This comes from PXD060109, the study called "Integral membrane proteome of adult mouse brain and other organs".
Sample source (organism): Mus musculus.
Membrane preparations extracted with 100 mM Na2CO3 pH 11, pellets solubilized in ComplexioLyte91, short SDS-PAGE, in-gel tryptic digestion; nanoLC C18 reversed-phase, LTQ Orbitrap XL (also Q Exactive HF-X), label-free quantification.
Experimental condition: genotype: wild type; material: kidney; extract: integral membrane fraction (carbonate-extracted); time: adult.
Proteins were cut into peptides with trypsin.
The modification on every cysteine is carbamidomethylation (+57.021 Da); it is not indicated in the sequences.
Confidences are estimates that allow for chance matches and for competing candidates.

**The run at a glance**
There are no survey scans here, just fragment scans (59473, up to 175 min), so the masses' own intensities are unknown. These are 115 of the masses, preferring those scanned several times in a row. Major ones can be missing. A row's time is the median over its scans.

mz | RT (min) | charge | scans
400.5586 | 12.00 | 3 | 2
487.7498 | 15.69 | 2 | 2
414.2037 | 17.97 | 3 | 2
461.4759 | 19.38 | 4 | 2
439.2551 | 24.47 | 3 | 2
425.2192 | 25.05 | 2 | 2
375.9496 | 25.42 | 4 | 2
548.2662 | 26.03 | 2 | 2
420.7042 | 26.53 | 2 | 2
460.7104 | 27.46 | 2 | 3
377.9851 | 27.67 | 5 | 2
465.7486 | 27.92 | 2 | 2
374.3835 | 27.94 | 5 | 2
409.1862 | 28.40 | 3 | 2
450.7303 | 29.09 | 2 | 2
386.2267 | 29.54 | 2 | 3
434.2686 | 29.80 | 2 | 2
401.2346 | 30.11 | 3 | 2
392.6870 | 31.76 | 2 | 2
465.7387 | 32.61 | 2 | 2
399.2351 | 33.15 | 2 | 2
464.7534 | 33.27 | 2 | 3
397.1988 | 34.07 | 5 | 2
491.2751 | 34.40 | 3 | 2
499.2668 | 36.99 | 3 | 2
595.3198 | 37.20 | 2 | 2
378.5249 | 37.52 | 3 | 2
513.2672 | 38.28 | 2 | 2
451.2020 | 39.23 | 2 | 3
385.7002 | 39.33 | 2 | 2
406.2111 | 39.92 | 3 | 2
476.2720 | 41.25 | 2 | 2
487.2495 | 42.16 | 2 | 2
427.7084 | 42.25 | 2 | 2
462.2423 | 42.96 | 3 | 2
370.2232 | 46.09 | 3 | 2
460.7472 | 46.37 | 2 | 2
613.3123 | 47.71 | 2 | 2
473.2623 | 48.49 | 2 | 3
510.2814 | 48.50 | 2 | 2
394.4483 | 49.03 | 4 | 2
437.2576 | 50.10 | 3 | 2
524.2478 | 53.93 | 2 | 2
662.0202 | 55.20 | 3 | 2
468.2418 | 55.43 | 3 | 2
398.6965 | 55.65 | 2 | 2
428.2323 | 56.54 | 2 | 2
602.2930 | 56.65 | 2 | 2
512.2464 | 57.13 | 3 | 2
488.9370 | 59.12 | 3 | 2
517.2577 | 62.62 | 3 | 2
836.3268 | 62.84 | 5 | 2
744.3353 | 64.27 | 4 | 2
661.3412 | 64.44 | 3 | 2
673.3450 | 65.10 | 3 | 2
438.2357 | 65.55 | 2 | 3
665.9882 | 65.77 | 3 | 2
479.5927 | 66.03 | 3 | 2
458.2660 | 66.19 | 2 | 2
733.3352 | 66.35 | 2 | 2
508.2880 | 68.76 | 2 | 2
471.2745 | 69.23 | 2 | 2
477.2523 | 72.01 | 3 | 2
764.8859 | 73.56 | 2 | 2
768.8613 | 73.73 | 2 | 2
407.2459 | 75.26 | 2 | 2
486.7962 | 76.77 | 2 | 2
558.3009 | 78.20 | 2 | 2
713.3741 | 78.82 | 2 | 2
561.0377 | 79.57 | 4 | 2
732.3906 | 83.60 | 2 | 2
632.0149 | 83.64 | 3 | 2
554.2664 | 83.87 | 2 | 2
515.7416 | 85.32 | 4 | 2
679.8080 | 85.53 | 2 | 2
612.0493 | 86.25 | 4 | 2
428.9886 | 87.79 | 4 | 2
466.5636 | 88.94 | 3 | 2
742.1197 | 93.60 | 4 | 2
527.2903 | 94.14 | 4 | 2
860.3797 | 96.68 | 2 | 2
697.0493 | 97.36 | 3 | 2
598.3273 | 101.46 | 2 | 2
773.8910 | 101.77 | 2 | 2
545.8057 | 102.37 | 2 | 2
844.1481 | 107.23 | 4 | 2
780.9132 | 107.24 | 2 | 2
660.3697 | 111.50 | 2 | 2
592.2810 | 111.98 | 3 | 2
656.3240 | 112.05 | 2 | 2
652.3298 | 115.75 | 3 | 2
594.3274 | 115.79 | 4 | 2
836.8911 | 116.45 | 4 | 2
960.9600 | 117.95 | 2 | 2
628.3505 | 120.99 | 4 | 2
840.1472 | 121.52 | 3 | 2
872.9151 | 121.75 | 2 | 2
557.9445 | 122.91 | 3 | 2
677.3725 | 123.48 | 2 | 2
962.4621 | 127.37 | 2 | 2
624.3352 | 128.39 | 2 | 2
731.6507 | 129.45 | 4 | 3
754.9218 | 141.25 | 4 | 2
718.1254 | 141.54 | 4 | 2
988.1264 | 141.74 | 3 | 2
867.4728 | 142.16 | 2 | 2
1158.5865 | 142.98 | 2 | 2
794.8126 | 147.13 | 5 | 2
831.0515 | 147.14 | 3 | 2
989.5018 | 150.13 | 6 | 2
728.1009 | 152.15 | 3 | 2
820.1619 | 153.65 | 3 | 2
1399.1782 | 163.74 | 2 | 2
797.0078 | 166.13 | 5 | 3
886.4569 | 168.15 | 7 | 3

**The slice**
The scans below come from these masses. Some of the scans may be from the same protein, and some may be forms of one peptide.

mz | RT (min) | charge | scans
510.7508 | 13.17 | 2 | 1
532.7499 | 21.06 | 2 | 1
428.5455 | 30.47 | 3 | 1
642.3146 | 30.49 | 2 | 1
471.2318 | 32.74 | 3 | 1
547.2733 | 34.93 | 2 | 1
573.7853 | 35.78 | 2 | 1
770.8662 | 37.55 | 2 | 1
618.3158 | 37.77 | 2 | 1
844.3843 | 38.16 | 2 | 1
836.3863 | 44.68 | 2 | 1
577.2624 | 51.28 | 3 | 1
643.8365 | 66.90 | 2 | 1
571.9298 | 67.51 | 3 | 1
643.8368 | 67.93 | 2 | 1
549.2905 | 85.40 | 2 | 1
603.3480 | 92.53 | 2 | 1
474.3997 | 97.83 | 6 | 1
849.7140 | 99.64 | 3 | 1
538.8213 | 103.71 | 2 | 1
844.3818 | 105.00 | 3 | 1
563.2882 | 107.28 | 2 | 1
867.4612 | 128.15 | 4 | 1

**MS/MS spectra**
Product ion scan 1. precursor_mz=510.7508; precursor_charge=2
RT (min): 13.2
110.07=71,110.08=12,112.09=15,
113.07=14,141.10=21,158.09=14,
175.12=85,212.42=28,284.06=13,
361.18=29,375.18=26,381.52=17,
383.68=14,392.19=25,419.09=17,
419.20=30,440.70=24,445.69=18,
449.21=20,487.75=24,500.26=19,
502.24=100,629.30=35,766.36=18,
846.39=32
Candidate: no reliable match

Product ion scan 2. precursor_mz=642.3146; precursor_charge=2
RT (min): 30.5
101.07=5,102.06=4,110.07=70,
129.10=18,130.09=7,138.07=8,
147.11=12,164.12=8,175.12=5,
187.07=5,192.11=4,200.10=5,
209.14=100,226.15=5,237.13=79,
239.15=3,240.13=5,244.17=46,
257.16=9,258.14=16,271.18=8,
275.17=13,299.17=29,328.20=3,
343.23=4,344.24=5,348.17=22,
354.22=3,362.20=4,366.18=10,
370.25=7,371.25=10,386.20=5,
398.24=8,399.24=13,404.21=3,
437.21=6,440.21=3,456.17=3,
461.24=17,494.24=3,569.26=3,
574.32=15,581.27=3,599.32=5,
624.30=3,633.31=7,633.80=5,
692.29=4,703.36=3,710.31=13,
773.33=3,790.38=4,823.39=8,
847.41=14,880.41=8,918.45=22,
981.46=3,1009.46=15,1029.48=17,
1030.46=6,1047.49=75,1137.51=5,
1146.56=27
Candidate: HVEAGSELGEQK
Probability: 99%
Source protein: Sodium/glucose cotransporter 2 (Slc5a2, Q923I7)
Peak identities: 147.11 y_1+, 275.17 y_2+, 404.21 y_3+, 461.24 y_4+, 574.32 y_5+, 703.36 y_6+, 847.41 y_8+, 918.45 y_9+, 1047.49 y_10+, 1146.56 y_11+, 237.13 b_2+, 366.18 b_3+, 437.21 b_4+, 494.24 b_5+, 581.27 b_6+, 710.31 b_7+, 823.39 b_8+, 880.41 b_9+, 1009.46 b_10+, 1137.51 b_11+, 569.26 b_11++, 129.10 y_1-H2O+, 130.09 y_1-NH3+, 257.16 y_2-H2O+, 258.14 y_2-NH3+, 386.20 y_3-H2O+, 1029.48 y_10-H2O+, 1030.46 y_10-NH3+, 348.17 b_3-H2O+, 209.14 a_2+, 981.46 a_10+, 633.31 precursor-H2O++, 633.80 precursor-NH3++, 187.07 internal GE, 101.07 immonium Q, 102.06 immonium E, 110.07 immonium H

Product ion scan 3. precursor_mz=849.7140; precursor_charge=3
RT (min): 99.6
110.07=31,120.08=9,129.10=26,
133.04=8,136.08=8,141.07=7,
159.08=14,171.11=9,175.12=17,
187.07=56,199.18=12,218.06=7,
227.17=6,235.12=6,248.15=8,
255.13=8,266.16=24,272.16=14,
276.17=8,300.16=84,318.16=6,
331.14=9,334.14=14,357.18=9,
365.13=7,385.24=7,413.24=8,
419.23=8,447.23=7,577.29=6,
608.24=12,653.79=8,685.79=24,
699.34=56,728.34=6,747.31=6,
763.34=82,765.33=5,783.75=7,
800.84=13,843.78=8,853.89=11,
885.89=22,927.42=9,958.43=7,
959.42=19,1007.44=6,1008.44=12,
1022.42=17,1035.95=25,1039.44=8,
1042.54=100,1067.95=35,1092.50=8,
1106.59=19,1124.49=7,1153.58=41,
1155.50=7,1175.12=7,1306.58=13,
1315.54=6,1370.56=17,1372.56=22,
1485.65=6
Candidate: GELLGCFGLTEPNHGSDPGGM(+15.99)ETR
Probability: 99%
Source protein: Glutaryl-CoA dehydrogenase, mitochondrial (Gcdh, Q60759)
Peak identities: 175.12 y_1+, 276.17 y_2+, 763.34 y_7+, 1022.42 y_10+, 1370.56 y_13+, 685.79 y_13++, 800.84 y_15++, 885.89 y_17++, 959.42 y_18++, 1039.44 y_19++, 1067.95 y_20++, 1124.49 y_21++, 187.07 b_2+, 300.16 b_3+, 413.24 b_4+, 699.34 y_7-CH4SO+, 958.43 y_10-CH4SO+, 1306.58 y_13-CH4SO+, 653.79 y_13-CH4SO++, 853.89 y_17-CH4SO++, 927.42 y_18-CH4SO++, 1007.44 y_19-CH4SO++, 1035.95 y_20-CH4SO++, 1092.50 y_21-CH4SO++, 159.08 a_2+, 272.16 a_3+, 385.24 a_4+, 171.11 internal LG, 199.18 internal LL-CO, 218.06 internal GC, 227.17 internal LL, 331.14 internal LGC, 365.13 internal GCF, 419.23 internal FGLT, 608.24 internal PNHGSD, 110.07 immonium H, 120.08 immonium F, 133.04 immonium C(cam)

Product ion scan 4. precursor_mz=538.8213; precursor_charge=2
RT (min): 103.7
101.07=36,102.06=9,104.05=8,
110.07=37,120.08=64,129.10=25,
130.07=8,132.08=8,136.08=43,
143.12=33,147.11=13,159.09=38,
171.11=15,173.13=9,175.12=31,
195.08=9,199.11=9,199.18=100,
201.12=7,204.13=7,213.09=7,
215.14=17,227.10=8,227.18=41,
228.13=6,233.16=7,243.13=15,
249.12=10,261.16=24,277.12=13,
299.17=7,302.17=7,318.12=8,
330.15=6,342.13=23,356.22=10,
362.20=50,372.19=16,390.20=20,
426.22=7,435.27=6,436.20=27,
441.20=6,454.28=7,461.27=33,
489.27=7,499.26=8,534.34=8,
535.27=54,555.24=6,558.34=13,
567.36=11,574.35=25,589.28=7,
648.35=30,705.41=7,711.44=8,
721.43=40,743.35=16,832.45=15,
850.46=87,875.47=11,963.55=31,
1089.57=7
Candidate: ILEFIVTGGK
Probability: 99%
Source protein: Large neutral amino acids transporter small subunit 3 (Slc43a1, Q8BSM7)
Peak identities: 147.11 y_1+, 204.13 y_2+, 261.16 y_3+, 362.20 y_4+, 461.27 y_5+, 574.35 y_6+, 721.43 y_7+, 850.46 y_8+, 963.55 y_9+, 227.18 b_2+, 356.22 b_3+, 129.10 y_1-H2O+, 832.45 y_8-H2O+, 199.18 a_2+, 173.13 internal VT-CO, 201.12 internal VT, 215.14 internal LE-CO, 243.13 internal LE, 249.12 internal EF-CO, 277.12 internal EF, 390.20 internal LEF, 489.27 internal EFIV, 102.06 immonium E, 120.08 immonium F

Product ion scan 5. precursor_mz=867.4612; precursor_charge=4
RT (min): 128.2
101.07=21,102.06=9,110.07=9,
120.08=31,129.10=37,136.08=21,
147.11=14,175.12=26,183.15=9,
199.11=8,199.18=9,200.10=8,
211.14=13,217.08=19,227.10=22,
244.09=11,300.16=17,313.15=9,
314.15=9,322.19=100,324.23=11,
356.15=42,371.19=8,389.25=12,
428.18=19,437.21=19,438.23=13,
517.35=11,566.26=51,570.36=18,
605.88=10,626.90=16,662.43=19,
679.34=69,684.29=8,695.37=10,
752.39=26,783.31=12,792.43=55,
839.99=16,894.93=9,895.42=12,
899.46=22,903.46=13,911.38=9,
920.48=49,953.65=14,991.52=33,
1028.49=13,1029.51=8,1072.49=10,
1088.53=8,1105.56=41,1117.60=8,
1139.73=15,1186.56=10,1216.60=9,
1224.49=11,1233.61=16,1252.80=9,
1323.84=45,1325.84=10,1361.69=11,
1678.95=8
Candidate: KFLKPLLIGELAPEEPSQDGAQNAQLIEDFR
Probability: 99%
Source protein: Fatty acid desaturase 3 (Fads3, Q9JJE7)
Peak identities: 175.12 y_1+, 322.19 y_2+, 437.21 y_3+, 566.26 y_4+, 679.34 y_5+, 792.43 y_6+, 920.48 y_7+, 991.52 y_8+, 1105.56 y_9+, 1233.61 y_10+, 894.93 y_16++, 1072.49 y_19++, 389.25 b_3+, 517.35 b_4+, 953.65 b_8+, 570.36 b_10++, 1252.80 b_11+, 626.90 b_11++, 1323.84 b_12+, 662.43 b_12++, 839.99 b_15++, 1117.60 b_21++, 903.46 y_7-NH3+, 1088.53 y_9-NH3+, 1216.60 y_10-NH3+, 183.15 internal PL-CO, 199.11 internal PE-CO, 200.10 internal AQ, 211.14 internal PL, 227.10 internal PE, 244.09 internal QD, 300.16 internal IGE, 313.15 internal PSQ, 314.15 internal AQN, 324.23 internal PLL, 356.15 internal PEE, 371.19 internal GELA, 428.18 internal PSQD, 101.07 immonium Q, 102.06 immonium E, 120.08 immonium F

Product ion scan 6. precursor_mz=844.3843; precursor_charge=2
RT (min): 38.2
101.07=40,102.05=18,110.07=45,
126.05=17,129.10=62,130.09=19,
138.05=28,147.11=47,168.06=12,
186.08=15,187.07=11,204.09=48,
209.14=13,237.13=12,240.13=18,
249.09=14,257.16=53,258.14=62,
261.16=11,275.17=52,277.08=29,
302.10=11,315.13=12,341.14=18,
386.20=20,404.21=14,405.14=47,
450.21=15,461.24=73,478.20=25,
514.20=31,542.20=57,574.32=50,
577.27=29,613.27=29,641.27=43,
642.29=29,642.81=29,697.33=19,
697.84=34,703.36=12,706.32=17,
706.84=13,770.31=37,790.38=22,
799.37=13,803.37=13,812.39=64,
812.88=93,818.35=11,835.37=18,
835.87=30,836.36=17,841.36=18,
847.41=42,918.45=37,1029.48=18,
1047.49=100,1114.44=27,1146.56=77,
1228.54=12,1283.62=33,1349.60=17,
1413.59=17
Relative to scan 2, this peptide measures about 404.14 Da heavier. The peaks in common include that scan's y_3+, y_4+, y_5+, y_6+, y_8+, y_9+, y_10+ and y_11+. Moved by the same mass: that scan's b_2+ to 641.27 (b_5+ here), b_3+ to 770.31 (b_6+ here), b_4+ to 841.36 (b_7+ here), b_7+ to 1114.44 (b_10+ here), b_10+ to 1413.59 (b_13+ here).
Candidate: M(+15.99)EQHVEAGSELGEQK
Probability: 99%
Source protein: Sodium/glucose cotransporter 2 (Slc5a2, Q923I7)
Peak identities: 147.11 y_1+, 275.17 y_2+, 404.21 y_3+, 461.24 y_4+, 574.32 y_5+, 703.36 y_6+, 790.38 y_7+, 847.41 y_8+, 918.45 y_9+, 1047.49 y_10+, 1146.56 y_11+, 1283.62 y_12+, 277.08 b_2+, 405.14 b_3+, 542.20 b_4+, 641.27 b_5+, 770.31 b_6+, 841.36 b_7+, 1114.44 b_10+, 1413.59 b_13+, 129.10 y_1-H2O+, 130.09 y_1-NH3+, 257.16 y_2-H2O+, 258.14 y_2-NH3+, 386.20 y_3-H2O+, 1029.48 y_10-H2O+, 697.33 y_13-H2O++, 697.84 y_13-NH3++, 341.14 b_3-CH4SO+, 478.20 b_4-CH4SO+, 577.27 b_5-CH4SO+, 706.32 b_6-CH4SO+, 1349.60 b_13-CH4SO+, 249.09 a_2+, 514.20 a_4+, 613.27 a_5+, 812.39 precursor-CH4SO++, 835.37 precursor-H2O++, 835.87 precursor-NH3++, 187.07 internal GE, 209.14 internal HV-CO, 237.13 internal HV, 315.13 internal GEQ, 101.07 immonium Q, 102.05 immonium E, 110.07 immonium H, 812.88 precursor-CH4SO++ 13C

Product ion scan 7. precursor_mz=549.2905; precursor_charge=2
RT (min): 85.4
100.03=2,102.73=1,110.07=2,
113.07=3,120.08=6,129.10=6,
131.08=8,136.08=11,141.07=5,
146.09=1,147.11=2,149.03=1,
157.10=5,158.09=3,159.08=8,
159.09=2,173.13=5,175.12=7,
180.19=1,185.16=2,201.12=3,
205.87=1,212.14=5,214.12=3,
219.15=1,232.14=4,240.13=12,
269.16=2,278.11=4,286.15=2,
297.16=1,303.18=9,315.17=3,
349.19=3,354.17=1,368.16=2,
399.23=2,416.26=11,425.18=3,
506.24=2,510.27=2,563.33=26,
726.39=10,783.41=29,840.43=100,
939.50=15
Candidate: GTVGGYFLAGR
Probability: 99%
Source protein: Sodium/glucose cotransporter 2 (Slc5a2, Q923I7) (or a close relative)
Peak identities: 175.12 y_1+, 232.14 y_2+, 303.18 y_3+, 416.26 y_4+, 563.33 y_5+, 726.39 y_6+, 783.41 y_7+, 840.43 y_8+, 939.50 y_9+, 159.08 b_2+, 315.17 b_4+, 158.09 y_1-NH3+, 286.15 y_3-NH3+, 399.23 y_4-NH3+, 141.07 b_2-H2O+, 240.13 b_3-H2O+, 297.16 b_4-H2O+, 354.17 b_5-H2O+, 131.08 a_2+, 129.10 internal VG-CO, 157.10 internal VG, 173.13 internal TV-CO, 201.12 internal TV, 214.12 internal VGG, 278.11 internal GGY, 368.16 internal GYF, 425.18 internal GGYF, 120.08 immonium F, 136.08 immonium Y

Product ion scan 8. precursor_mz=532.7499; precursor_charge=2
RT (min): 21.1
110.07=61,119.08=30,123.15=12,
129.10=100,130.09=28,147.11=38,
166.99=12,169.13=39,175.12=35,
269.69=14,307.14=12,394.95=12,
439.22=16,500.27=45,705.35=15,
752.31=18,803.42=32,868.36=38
Candidate: unknown

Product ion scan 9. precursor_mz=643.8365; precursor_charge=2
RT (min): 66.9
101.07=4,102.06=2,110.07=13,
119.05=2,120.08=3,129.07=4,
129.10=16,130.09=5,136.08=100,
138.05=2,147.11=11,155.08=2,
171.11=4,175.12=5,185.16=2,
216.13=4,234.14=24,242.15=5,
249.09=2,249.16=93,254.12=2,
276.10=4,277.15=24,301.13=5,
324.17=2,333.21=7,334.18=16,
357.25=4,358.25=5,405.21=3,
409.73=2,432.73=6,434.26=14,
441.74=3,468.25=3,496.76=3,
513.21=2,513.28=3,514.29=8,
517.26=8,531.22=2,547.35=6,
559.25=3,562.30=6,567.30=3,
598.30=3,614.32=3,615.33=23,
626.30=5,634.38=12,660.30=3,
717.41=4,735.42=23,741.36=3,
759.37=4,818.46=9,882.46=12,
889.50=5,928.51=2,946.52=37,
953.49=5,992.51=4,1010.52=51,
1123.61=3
Candidate: YLGAM(+15.99)TSLTVSK
Probability: 99%
Source protein: Sodium/glucose cotransporter 2 (Slc5a2, Q923I7)
Peak identities: 147.11 y_1+, 234.14 y_2+, 333.21 y_3+, 434.26 y_4+, 547.35 y_5+, 634.38 y_6+, 735.42 y_7+, 882.46 y_8+, 441.74 y_8++, 953.49 y_9+, 1010.52 y_10+, 1123.61 y_11+, 562.30 y_11++, 277.15 b_2+, 334.18 b_3+, 405.21 b_4+, 129.10 y_1-H2O+, 130.09 y_1-NH3+, 216.13 y_2-H2O+, 717.41 y_7-H2O+, 818.46 y_8-CH4SO+, 409.73 y_8-CH4SO++, 432.73 y_8-H2O++, 889.50 y_9-CH4SO+, 468.25 y_9-H2O++, 946.52 y_10-CH4SO+, 992.51 y_10-H2O+, 496.76 y_10-H2O++, 249.16 a_2+, 101.07 internal GA-CO, 129.07 internal GA, 171.11 internal LG, 242.15 internal LGA, 249.09 internal M(+15.99)T, 276.10 internal GAM(+15.99), 136.08 immonium Y

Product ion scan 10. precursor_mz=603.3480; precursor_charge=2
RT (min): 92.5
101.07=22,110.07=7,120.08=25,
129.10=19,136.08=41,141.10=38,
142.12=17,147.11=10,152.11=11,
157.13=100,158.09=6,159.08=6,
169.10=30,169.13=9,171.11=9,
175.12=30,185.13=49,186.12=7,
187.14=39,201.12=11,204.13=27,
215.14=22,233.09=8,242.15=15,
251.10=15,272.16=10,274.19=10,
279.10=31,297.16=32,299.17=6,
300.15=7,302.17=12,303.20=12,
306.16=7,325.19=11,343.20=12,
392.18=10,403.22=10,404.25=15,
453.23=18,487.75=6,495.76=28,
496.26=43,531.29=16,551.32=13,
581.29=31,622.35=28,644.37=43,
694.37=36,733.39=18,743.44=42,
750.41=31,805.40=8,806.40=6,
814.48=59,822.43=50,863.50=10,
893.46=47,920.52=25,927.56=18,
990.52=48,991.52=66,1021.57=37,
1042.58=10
Candidate: AITGIQAFTVGK
Probability: 99%
Source protein: Glutaryl-CoA dehydrogenase, mitochondrial (Gcdh, Q60759)
Peak identities: 147.11 y_1+, 204.13 y_2+, 303.20 y_3+, 404.25 y_4+, 551.32 y_5+, 622.35 y_6+, 750.41 y_7+, 863.50 y_8+, 920.52 y_9+, 1021.57 y_10+, 185.13 b_2+, 343.20 b_4+, 129.10 y_1-H2O+, 186.12 y_2-H2O+, 733.39 y_7-NH3+, 325.19 b_4-H2O+, 157.13 a_2+, 272.16 internal ITG, 299.17 internal GIQ, 101.07 immonium Q, 120.08 immonium F
Likely interfering peptide: YDIAVIQEVR (2+, m/z 603.33): 175.12 y_1+, 274.19 y_2+, 279.10 b_2+, 392.18 b_3+, 531.29 y_4+, 644.37 y_5+, 743.44 y_6+, 814.48 y_7+, 927.56 y_8+, 1042.58 y_9+

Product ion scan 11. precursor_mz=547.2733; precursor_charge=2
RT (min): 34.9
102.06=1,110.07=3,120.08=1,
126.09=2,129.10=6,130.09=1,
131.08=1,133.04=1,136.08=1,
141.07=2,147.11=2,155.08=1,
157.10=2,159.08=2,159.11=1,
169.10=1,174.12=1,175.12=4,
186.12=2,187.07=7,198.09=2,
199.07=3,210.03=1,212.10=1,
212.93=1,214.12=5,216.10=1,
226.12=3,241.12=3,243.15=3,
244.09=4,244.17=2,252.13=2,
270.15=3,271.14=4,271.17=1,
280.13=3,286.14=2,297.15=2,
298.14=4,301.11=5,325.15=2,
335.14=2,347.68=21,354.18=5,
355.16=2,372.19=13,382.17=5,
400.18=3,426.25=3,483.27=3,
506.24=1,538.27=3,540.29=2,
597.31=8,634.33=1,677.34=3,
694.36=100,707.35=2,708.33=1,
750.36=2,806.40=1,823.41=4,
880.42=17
Candidate: GGVGEPGGGPGPR
Probability: 99%
Source protein: Fatty acid desaturase 3 (Fads3, Q9JJE7)
Peak identities: 175.12 y_1+, 426.25 y_4+, 483.27 y_5+, 540.29 y_6+, 597.31 y_7+, 694.36 y_8+, 347.68 y_8++, 823.41 y_9+, 880.42 y_10+, 214.12 b_3+, 271.14 b_4+, 400.18 b_5+, 677.34 y_8-NH3+, 382.17 b_5-H2O+, 186.12 a_3+, 243.15 a_4+, 372.19 a_5+, 538.27 precursor-H2O++, 129.10 internal GV-CO, 155.08 internal PG, 157.10 internal GV, 159.08 internal GE-CO, 187.07 internal GE, 212.10 internal PGG, 252.13 internal PGP, 286.14 internal VGE, 102.06 immonium E

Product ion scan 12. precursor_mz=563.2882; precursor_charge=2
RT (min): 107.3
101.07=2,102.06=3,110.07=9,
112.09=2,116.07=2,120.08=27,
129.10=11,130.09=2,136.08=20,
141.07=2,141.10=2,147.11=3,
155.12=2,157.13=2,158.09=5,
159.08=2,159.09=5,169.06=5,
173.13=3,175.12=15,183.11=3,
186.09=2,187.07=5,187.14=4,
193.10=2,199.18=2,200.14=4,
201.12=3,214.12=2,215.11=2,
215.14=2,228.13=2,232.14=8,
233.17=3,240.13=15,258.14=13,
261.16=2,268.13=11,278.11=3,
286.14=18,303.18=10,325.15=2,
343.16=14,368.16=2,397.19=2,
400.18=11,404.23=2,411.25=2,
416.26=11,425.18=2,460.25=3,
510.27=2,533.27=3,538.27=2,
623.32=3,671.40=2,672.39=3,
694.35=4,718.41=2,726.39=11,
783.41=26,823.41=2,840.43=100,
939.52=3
Compared with scan 7, the neutral mass is about 28.00 Da heavier. Shared peaks include that scan's y_1+, y_2+, y_3+, y_4+, y_6+, y_7+ and y_8+. Shifted by that mass: scan 7's b_2+ to 187.07, b_4+ to 343.16.
Candidate: (+27.99)-GTVGGYFLAGR
Probability: 85%
Source protein: Sodium/glucose cotransporter 2 (Slc5a2, Q923I7) (or a close relative)
Peak identities: 175.12 y_1+, 232.14 y_2+, 303.18 y_3+, 416.26 y_4+, 726.39 y_6+, 783.41 y_7+, 840.43 y_8+, 187.07 b_2+, 286.14 b_3+, 343.16 b_4+, 400.18 b_5+, 158.09 y_1-NH3+, 215.11 y_2-NH3+, 169.06 b_2-H2O+, 268.13 b_3-H2O+, 325.15 b_4-H2O+, 159.08 a_2+, 258.14 a_3+, 173.13 internal TV-CO, 183.11 internal TV-H2O, 201.12 internal TV, 214.12 internal VGG, 233.17 internal FL-CO, 261.16 internal FL, 278.11 internal GGY, 368.16 internal GYF, 425.18 internal GGYF, 112.09 immonium R-NH3, 120.08 immonium F, 136.08 immonium Y

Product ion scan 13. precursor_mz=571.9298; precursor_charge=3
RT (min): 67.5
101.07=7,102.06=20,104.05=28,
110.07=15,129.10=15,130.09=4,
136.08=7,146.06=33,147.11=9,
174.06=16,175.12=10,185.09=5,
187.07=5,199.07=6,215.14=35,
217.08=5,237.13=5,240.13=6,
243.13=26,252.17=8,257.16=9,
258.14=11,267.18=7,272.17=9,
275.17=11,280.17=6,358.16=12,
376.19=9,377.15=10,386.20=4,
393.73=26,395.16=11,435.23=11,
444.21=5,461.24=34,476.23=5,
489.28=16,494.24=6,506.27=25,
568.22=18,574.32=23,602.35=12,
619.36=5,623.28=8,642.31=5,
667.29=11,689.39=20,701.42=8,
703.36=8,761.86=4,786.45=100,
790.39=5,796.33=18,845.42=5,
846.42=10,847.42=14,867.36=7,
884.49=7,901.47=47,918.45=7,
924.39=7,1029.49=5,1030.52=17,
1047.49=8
Compared with scan 6, the neutral mass is about 26.01 Da heavier. Shared peaks include scan 6's y_2+, y_4+, y_5+, y_6+, y_7+, y_8+, y_9+ and y_10+. Moved by the same mass: scan 6's b_4+ to 568.22, b_5+ to 667.29, b_6+ to 796.33, b_7+ to 867.36.
Candidate: (+42.01)-MEQHVEAGSELGEQK
Probability: 99%
Source protein: Sodium/glucose cotransporter 2 (Slc5a2, Q923I7)
Peak identities: 147.11 y_1+, 275.17 y_2+, 461.24 y_4+, 574.32 y_5+, 703.36 y_6+, 790.39 y_7+, 847.42 y_8+, 918.45 y_9+, 1047.49 y_10+, 642.31 y_12++, 174.06 b_1+, 568.22 b_4+, 667.29 b_5+, 796.33 b_6+, 867.36 b_7+, 924.39 b_8+, 129.10 y_1-H2O+, 130.09 y_1-NH3+, 257.16 y_2-H2O+, 258.14 y_2-NH3+, 386.20 y_3-H2O+, 444.21 y_4-NH3+, 1029.49 y_10-H2O+, 761.86 y_14-H2O++, 146.06 a_1+, 377.15 internal EQH-H2O, 395.16 internal EQH, 494.24 internal EQHV, 101.07 immonium Q, 102.06 immonium E, 104.05 immonium M, 110.07 immonium H

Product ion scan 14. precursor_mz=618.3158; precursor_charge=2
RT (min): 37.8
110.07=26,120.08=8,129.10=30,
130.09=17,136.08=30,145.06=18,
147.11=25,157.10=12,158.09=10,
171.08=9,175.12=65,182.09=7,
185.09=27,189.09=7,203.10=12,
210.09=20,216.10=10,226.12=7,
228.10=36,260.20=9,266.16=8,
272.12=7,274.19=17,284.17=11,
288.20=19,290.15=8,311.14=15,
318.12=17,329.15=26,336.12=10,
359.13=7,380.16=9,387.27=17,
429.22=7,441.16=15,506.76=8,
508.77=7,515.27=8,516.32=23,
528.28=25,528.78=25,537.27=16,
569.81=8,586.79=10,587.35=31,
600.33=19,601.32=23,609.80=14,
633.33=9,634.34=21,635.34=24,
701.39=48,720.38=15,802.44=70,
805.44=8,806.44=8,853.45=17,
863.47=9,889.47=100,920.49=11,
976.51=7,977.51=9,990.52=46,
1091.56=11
Candidate: GSTTSTNAEIVR
Probability: 99%
Source protein: Cell adhesion molecule CEACAM2 (Ceacam2, Q925P2)
Peak identities: 175.12 y_1+, 274.19 y_2+, 387.27 y_3+, 516.32 y_4+, 587.35 y_5+, 701.39 y_6+, 802.44 y_7+, 889.47 y_8+, 990.52 y_9+, 1091.56 y_10+, 145.06 b_2+, 158.09 y_1-NH3+, 228.10 b_3-H2O+, 329.15 b_4-H2O+, 609.80 precursor-NH3++, 171.08 internal ST-H2O, 185.09 internal TT-H2O, 189.09 internal ST, 203.10 internal TT, 216.10 internal TN

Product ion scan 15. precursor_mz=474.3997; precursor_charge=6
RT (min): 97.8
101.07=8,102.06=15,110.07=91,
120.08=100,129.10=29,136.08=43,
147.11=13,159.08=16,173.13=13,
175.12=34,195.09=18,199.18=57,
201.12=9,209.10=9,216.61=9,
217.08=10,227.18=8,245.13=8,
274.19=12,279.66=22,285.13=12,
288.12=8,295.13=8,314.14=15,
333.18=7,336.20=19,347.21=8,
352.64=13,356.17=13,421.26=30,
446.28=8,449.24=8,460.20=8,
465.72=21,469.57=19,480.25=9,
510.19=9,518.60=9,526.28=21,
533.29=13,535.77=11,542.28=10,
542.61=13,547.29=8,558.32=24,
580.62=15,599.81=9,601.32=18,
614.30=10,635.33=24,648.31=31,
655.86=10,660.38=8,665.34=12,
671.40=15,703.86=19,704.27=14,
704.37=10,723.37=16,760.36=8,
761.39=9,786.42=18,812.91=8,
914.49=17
Candidate: LIGHHGAEDATDAFHAFHQDLHFVR
Probability: 99%
Source protein: Fatty acid desaturase 3 (Fads3, Q9JJE7)
Peak identities: 175.12 y_1+, 274.19 y_2+, 671.40 y_5+, 336.20 y_5++, 786.42 y_6+, 914.49 y_7+, 526.28 y_8++, 599.81 y_9++, 635.33 y_10++, 703.86 y_11++, 469.57 y_11+++, 518.60 y_12+++, 812.91 y_13++, 542.28 y_13+++, 580.62 y_14+++, 614.30 y_15+++, 227.18 b_2+, 421.26 b_4+, 558.32 b_5+, 279.66 b_5++, 465.72 b_9++, 449.24 y_7-NH3++, 199.18 a_2+, 195.09 internal GH, 209.10 internal HA, 217.08 internal TD, 285.13 internal FH, 288.12 internal DAT, 356.17 internal AFH, 101.07 immonium Q, 102.06 immonium E, 110.07 immonium H, 120.08 immonium F, 542.61 y_13+++ 13C

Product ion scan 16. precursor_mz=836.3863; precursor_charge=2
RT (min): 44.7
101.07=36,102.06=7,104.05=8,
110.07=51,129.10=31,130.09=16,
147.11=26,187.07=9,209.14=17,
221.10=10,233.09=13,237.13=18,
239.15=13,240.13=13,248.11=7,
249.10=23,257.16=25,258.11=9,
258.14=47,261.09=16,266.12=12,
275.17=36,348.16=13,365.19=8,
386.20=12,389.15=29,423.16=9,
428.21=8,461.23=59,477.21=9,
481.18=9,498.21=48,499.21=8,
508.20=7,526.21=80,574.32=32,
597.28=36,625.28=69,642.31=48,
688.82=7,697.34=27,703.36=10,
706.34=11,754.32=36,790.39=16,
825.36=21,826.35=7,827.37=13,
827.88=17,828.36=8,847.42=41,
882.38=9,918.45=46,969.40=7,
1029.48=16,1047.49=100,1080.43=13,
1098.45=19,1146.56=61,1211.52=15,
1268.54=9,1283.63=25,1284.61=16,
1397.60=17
Against scan 6, the neutral mass is about 16.00 Da lighter. The peaks in common include scan 6's y_5+, y_6+, y_7+, y_8+, y_9+, y_10+, y_11+ and y_12+. Moved by the same mass: that scan's b_2+ to 261.09, b_3+ to 389.15, b_4+ to 526.21, b_5+ to 625.28, b_6+ to 754.32.
Candidate: MEQHVEAGSELGEQK
Probability: 99%
Source protein: Sodium/glucose cotransporter 2 (Slc5a2, Q923I7)
Peak identities: 147.11 y_1+, 275.17 y_2+, 461.23 y_4+, 574.32 y_5+, 703.36 y_6+, 790.39 y_7+, 847.42 y_8+, 918.45 y_9+, 1047.49 y_10+, 1146.56 y_11+, 1283.63 y_12+, 642.31 y_12++, 706.34 y_13++, 261.09 b_2+, 389.15 b_3+, 526.21 b_4+, 625.28 b_5+, 754.32 b_6+, 825.36 b_7+, 882.38 b_8+, 969.40 b_9+, 1098.45 b_10+, 1211.52 b_11+, 1397.60 b_13+, 129.10 y_1-H2O+, 130.09 y_1-NH3+, 257.16 y_2-H2O+, 258.14 y_2-NH3+, 386.20 y_3-H2O+, 1029.48 y_10-H2O+, 697.34 y_13-H2O++, 508.20 b_4-H2O+, 1080.43 b_10-H2O+, 233.09 a_2+, 498.21 a_4+, 597.28 a_5+, 827.37 precursor-H2O++, 827.88 precursor-NH3++, 187.07 internal GE, 209.14 internal HV-CO, 237.13 internal HV, 258.11 internal EQ, 266.12 internal QH, 365.19 internal QHV, 428.21 internal LGEQ, 101.07 immonium Q, 102.06 immonium E, 104.05 immonium M, 110.07 immonium H

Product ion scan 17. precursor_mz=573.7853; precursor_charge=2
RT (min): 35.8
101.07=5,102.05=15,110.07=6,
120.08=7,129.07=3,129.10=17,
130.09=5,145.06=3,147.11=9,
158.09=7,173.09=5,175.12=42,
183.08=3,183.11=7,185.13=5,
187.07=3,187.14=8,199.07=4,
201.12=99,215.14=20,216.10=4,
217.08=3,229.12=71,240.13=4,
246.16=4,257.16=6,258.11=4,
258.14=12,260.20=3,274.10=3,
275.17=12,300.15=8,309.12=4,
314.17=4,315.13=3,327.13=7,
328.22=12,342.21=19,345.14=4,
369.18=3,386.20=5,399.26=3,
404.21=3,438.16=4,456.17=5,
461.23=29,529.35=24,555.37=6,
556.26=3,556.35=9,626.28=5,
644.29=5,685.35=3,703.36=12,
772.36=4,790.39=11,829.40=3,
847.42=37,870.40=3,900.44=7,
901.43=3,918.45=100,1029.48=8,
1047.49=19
Compared with scan 2, this peptide measures about 137.06 Da lighter. The peaks in common include that scan's y_1+, y_2+, y_3+, y_4+, y_6+, y_8+, y_9+ and y_10+. Moved by the same mass: that scan's b_3+ to 229.12 (b_2+ here), b_4+ to 300.15 (b_3+ here).
Candidate: VEAGSELGEQK
Probability: 99%
Source protein: Sodium/glucose cotransporter 2 (Slc5a2, Q923I7)
Peak identities: 147.11 y_1+, 275.17 y_2+, 404.21 y_3+, 461.23 y_4+, 703.36 y_6+, 790.39 y_7+, 847.42 y_8+, 918.45 y_9+, 1047.49 y_10+, 229.12 b_2+, 300.15 b_3+, 129.10 y_1-H2O+, 130.09 y_1-NH3+, 257.16 y_2-H2O+, 258.14 y_2-NH3+, 386.20 y_3-H2O+, 685.35 y_6-H2O+, 829.40 y_8-H2O+, 900.44 y_9-H2O+, 901.43 y_9-NH3+, 1029.48 y_10-H2O+, 201.12 a_2+, 129.07 internal AG, 145.06 internal GS, 187.07 internal GE, 199.07 internal SE-H2O, 216.10 internal AGS, 217.08 internal SE, 258.11 internal EQ, 274.10 internal GSE, 315.13 internal GEQ, 345.14 internal EAGS, 101.07 immonium Q, 102.05 immonium E

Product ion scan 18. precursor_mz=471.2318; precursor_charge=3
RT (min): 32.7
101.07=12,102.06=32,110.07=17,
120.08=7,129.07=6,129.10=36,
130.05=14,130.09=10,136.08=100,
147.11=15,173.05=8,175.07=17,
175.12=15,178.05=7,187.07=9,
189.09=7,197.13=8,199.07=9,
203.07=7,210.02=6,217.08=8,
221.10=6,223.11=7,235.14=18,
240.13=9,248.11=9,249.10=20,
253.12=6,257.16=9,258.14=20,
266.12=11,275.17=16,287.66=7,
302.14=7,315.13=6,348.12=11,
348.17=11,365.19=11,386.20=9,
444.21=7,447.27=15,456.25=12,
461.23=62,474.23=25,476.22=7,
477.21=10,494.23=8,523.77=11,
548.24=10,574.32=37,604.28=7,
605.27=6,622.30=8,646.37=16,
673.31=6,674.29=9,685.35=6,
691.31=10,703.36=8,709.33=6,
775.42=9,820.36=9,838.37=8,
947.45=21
Against scan 2, the neutral mass is about 128.06 Da heavier. Recurring here: scan 2's y_1+, y_2+, y_4+, y_5+ and y_6+. Moved by the same mass: scan 2's b_2+ to 365.19 (b_3+ here), b_3+ to 494.23 (b_4+ here), b_5+ to 622.30 (b_6+ here), b_6+ to 709.33 (b_7+ here), b_7+ to 838.37 (b_8+ here).
Candidate: QHVEAGSELGEQK
Probability: 99%
Source protein: Sodium/glucose cotransporter 2 (Slc5a2, Q923I7)
Peak identities: 147.11 y_1+, 275.17 y_2+, 461.23 y_4+, 574.32 y_5+, 287.66 y_5++, 703.36 y_6+, 266.12 b_2+, 365.19 b_3+, 494.23 b_4+, 622.30 b_6+, 709.33 b_7+, 838.37 b_8+, 476.22 b_9++, 129.10 y_1-H2O+, 130.09 y_1-NH3+, 257.16 y_2-H2O+, 258.14 y_2-NH3+, 386.20 y_3-H2O+, 444.21 y_4-NH3+, 685.35 y_6-H2O+, 248.11 b_2-H2O+, 249.10 b_2-NH3+, 348.17 b_3-NH3+, 477.21 b_4-NH3+, 548.24 b_5-NH3+, 604.28 b_6-H2O+, 605.27 b_6-NH3+, 691.31 b_7-H2O+, 820.36 b_8-H2O+, 101.07 a_1+, 129.07 internal AG, 187.07 internal GE, 189.09 internal SE-CO, 199.07 internal SE-H2O, 217.08 internal SE, 315.13 internal GEQ, 102.06 immonium E, 110.07 immonium H

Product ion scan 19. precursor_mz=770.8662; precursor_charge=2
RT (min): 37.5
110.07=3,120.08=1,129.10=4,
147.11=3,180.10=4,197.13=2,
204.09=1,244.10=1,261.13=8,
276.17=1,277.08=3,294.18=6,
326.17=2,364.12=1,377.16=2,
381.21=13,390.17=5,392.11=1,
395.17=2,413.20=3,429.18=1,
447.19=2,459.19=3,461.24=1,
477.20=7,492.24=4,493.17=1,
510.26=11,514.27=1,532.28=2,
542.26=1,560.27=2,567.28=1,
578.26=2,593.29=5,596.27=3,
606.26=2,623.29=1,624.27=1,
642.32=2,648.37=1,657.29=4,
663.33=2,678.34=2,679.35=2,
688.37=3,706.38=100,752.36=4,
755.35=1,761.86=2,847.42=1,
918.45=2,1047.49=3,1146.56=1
Compared with scan 18, the neutral mass is about 129.04 Da heavier. Recurring here: scan 18's y_1+ and y_4+. Moved by the same mass: that scan's b_2+ to 395.17 (b_3+ here).
Candidate: EQHVEAGSELGEQK
Probability: 90%
Source protein: Sodium/glucose cotransporter 2 (Slc5a2, Q923I7)
Peak identities: 147.11 y_1+, 461.24 y_4+, 847.42 y_8+, 918.45 y_9+, 1047.49 y_10+, 1146.56 y_11+, 642.32 y_12++, 395.17 b_3+, 129.10 y_1-H2O+, 377.16 b_3-H2O+, 606.26 b_5-NH3+, 761.86 precursor-H2O++, 110.07 immonium H

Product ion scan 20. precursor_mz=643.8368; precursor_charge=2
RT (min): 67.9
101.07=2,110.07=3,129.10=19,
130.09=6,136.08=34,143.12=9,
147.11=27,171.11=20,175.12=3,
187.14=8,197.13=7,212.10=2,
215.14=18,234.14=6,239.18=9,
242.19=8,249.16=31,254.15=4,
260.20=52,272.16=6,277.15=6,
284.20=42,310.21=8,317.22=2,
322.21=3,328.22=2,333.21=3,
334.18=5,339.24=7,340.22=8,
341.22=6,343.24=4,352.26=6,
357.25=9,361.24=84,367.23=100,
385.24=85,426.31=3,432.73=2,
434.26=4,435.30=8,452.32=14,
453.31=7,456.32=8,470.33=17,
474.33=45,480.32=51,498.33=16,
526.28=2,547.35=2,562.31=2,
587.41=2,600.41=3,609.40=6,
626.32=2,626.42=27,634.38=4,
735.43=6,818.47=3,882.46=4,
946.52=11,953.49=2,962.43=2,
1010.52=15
Same precursor as scan 9. Recurring here: that scan's y_4+, y_5+, y_6+, y_7+, y_8+, y_9+, y_10+ and y_11++.
Candidate: YLGAM(+15.99)TSLTVSK
Probability: 99%
Source protein: Sodium/glucose cotransporter 2 (Slc5a2, Q923I7)
Peak identities: 147.11 y_1+, 234.14 y_2+, 333.21 y_3+, 434.26 y_4+, 547.35 y_5+, 634.38 y_6+, 735.43 y_7+, 882.46 y_8+, 953.49 y_9+, 1010.52 y_10+, 562.31 y_11++, 277.15 b_2+, 334.18 b_3+, 129.10 y_1-H2O+, 130.09 y_1-NH3+, 818.47 y_8-CH4SO+, 432.73 y_8-H2O++, 946.52 y_10-CH4SO+, 249.16 a_2+, 136.08 immonium Y

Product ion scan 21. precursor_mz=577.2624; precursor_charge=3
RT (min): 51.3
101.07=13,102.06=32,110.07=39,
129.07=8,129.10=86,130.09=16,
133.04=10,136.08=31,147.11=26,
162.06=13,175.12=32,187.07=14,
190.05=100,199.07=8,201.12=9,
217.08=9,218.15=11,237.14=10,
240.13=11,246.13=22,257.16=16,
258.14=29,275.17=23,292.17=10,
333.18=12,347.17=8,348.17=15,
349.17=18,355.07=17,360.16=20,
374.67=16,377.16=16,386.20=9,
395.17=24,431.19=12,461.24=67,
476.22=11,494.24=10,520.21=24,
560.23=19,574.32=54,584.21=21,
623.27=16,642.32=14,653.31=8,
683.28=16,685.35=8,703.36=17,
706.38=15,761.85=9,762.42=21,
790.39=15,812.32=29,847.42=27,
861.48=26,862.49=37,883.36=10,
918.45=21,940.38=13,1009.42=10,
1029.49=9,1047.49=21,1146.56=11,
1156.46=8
Relative to scan 13, the neutral mass is about 16.00 Da heavier. Shared peaks include that scan's y_4+, y_5+, y_6+, y_7+, y_8+, y_9+, y_10+ and y_12++. Moved by the same mass: that scan's b_1+ to 190.05, b_4+ to 584.21, b_5+ to 683.28, b_6+ to 812.32, b_7+ to 883.36.
Candidate: (+42.01)-M(+15.99)EQHVEAGSELGEQK
Probability: 99%
Source protein: Sodium/glucose cotransporter 2 (Slc5a2, Q923I7)
Peak identities: 147.11 y_1+, 275.17 y_2+, 461.24 y_4+, 574.32 y_5+, 703.36 y_6+, 790.39 y_7+, 847.42 y_8+, 918.45 y_9+, 1047.49 y_10+, 1146.56 y_11+, 642.32 y_12++, 190.05 b_1+, 584.21 b_4+, 683.28 b_5+, 812.32 b_6+, 883.36 b_7+, 940.38 b_8+, 1156.46 b_10+, 129.10 y_1-H2O+, 130.09 y_1-NH3+, 257.16 y_2-H2O+, 258.14 y_2-NH3+, 386.20 y_3-H2O+, 685.35 y_6-H2O+, 1029.49 y_10-H2O+, 761.85 y_14-H2O++, 520.21 b_4-CH4SO+, 162.06 a_1+, 129.07 internal AG, 187.07 internal GE, 199.07 internal SE-H2O, 217.08 internal SE, 237.14 internal HV, 377.16 internal EQH-H2O, 395.17 internal EQH, 494.24 internal EQHV, 101.07 immonium Q, 102.06 immonium E, 110.07 immonium H

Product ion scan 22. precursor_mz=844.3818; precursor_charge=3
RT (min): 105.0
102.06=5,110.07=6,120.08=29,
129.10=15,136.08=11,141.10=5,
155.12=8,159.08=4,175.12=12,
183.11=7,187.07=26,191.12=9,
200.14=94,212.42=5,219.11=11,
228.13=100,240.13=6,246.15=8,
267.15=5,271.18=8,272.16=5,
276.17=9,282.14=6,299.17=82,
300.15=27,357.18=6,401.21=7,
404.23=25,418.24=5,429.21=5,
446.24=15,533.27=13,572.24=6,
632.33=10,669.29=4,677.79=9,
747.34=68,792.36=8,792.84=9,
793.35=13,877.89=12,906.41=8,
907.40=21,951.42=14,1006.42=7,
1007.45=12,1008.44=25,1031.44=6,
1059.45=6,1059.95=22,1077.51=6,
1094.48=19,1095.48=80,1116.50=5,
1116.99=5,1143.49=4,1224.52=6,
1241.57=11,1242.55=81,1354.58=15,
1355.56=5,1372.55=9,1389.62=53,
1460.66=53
Against scan 3, the neutral mass is about 16.00 Da lighter. The peaks in common include that scan's b_2+, b_3+, y_1+ and y_2+. Moved by the same mass, divided by the ion's charge: that scan's y_7+ to 747.34, y_10+ to 1006.42, y_13+ to 1354.58, y_13++ to 677.79, y_15++ to 792.84.
Candidate: GELLGCFGLTEPNHGSDPGGMETR
Probability: 99%
Source protein: Glutaryl-CoA dehydrogenase, mitochondrial (Gcdh, Q60759)
Peak identities: 175.12 y_1+, 276.17 y_2+, 747.34 y_7+, 1006.42 y_10+, 1143.49 y_11+, 572.24 y_11++, 1354.58 y_13+, 677.79 y_13++, 792.84 y_15++, 877.89 y_17++, 951.42 y_18++, 1031.44 y_19++, 1059.95 y_20++, 1116.50 y_21++, 187.07 b_2+, 300.15 b_3+, 282.14 b_3-H2O+, 159.08 a_2+, 272.16 a_3+, 102.06 immonium E, 110.07 immonium H, 120.08 immonium F

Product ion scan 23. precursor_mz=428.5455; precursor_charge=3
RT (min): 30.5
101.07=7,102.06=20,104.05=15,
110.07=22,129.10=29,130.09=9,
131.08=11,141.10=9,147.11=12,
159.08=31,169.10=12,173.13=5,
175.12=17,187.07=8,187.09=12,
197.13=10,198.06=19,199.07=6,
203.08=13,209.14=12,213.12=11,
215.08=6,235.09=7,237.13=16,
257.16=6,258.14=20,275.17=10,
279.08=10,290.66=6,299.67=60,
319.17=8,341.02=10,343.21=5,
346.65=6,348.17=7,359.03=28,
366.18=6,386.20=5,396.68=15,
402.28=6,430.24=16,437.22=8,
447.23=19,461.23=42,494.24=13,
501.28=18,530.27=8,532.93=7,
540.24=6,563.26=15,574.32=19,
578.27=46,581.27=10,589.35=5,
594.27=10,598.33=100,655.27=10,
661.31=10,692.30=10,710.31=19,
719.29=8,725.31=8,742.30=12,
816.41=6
The same neutral mass as scan 2, in a different charge state and at about the same time. Recurring here: that scan's b_4+, b_5+, b_6+, b_7+, y_1+, y_2+, y_4+ and y_5+.
Candidate: HVEAGSELGEQK
Probability: 99%
Source protein: Sodium/glucose cotransporter 2 (Slc5a2, Q923I7)
Peak identities: 147.11 y_1+, 275.17 y_2+, 461.23 y_4+, 574.32 y_5+, 237.13 b_2+, 366.18 b_3+, 437.22 b_4+, 494.24 b_5+, 581.27 b_6+, 710.31 b_7+, 129.10 y_1-H2O+, 130.09 y_1-NH3+, 257.16 y_2-H2O+, 258.14 y_2-NH3+, 386.20 y_3-H2O+, 348.17 b_3-H2O+, 563.26 b_6-H2O+, 692.30 b_7-H2O+, 346.65 b_7-H2O++, 209.14 a_2+, 101.07 immonium Q, 102.06 immonium E, 110.07 immonium H

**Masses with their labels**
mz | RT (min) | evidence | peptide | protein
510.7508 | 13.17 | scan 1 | unlabelled | -
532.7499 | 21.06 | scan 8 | unlabelled | -
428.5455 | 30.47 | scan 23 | HVEAGSELGEQK | Slc5a2
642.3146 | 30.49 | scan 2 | HVEAGSELGEQK | Slc5a2
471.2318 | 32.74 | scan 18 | QHVEAGSELGEQK | Slc5a2
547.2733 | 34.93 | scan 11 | GGVGEPGGGPGPR | Fads3
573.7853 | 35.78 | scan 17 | VEAGSELGEQK | Slc5a2
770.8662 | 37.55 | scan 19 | EQHVEAGSELGEQK | Slc5a2
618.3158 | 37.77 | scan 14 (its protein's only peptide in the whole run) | GSTTSTNAEIVR | Ceacam2 (rests on one peptide)
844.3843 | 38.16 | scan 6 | M(+15.99)EQHVEAGSELGEQK | Slc5a2
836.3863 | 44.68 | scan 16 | MEQHVEAGSELGEQK | Slc5a2
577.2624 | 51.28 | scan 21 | (+42.01)-M(+15.99)EQHVEAGSELGEQK | Slc5a2
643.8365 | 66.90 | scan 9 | YLGAM(+15.99)TSLTVSK | Slc5a2
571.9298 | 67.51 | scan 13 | (+42.01)-MEQHVEAGSELGEQK | Slc5a2
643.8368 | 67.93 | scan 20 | YLGAM(+15.99)TSLTVSK | Slc5a2
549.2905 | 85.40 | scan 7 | GTVGGYFLAGR | Slc5a2 (or a close relative)
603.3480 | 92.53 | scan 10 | AITGIQAFTVGK | Gcdh
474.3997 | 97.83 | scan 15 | LIGHHGAEDATDAFHAFHQDLHFVR | Fads3
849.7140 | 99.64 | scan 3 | GELLGCFGLTEPNHGSDPGGM(+15.99)ETR | Gcdh
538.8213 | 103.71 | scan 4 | ILEFIVTGGK | Slc43a1
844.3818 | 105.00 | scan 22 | GELLGCFGLTEPNHGSDPGGMETR | Gcdh
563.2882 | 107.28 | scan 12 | (+27.99)-GTVGGYFLAGR | Slc5a2 (or a close relative)
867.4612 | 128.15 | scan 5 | KFLKPLLIGELAPEEPSQDGAQNAQLIEDFR | Fads3

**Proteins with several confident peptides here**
- Scans 2, 6, 7, 9, 12, 13, 16, 17, 18, 19, 20, 21 and 23: 7 peptides of Sodium/glucose cotransporter 2 (Slc5a2, Q923I7). These scans cover residues 1-15, 48-58 and 231-242 of its 670 residues. 1 of the peptides could also come from a close relative.
- Scans 3, 10 and 22: 2 peptides of Glutaryl-CoA dehydrogenase, mitochondrial (Gcdh, Q60759). These scans cover residues 171-194 and 427-438 of its 438 residues.
- Scans 5, 11 and 15: 3 peptides of Fatty acid desaturase 3 (Fads3, Q9JJE7). These scans cover residues 2-14 and 65-120 of its 449 residues.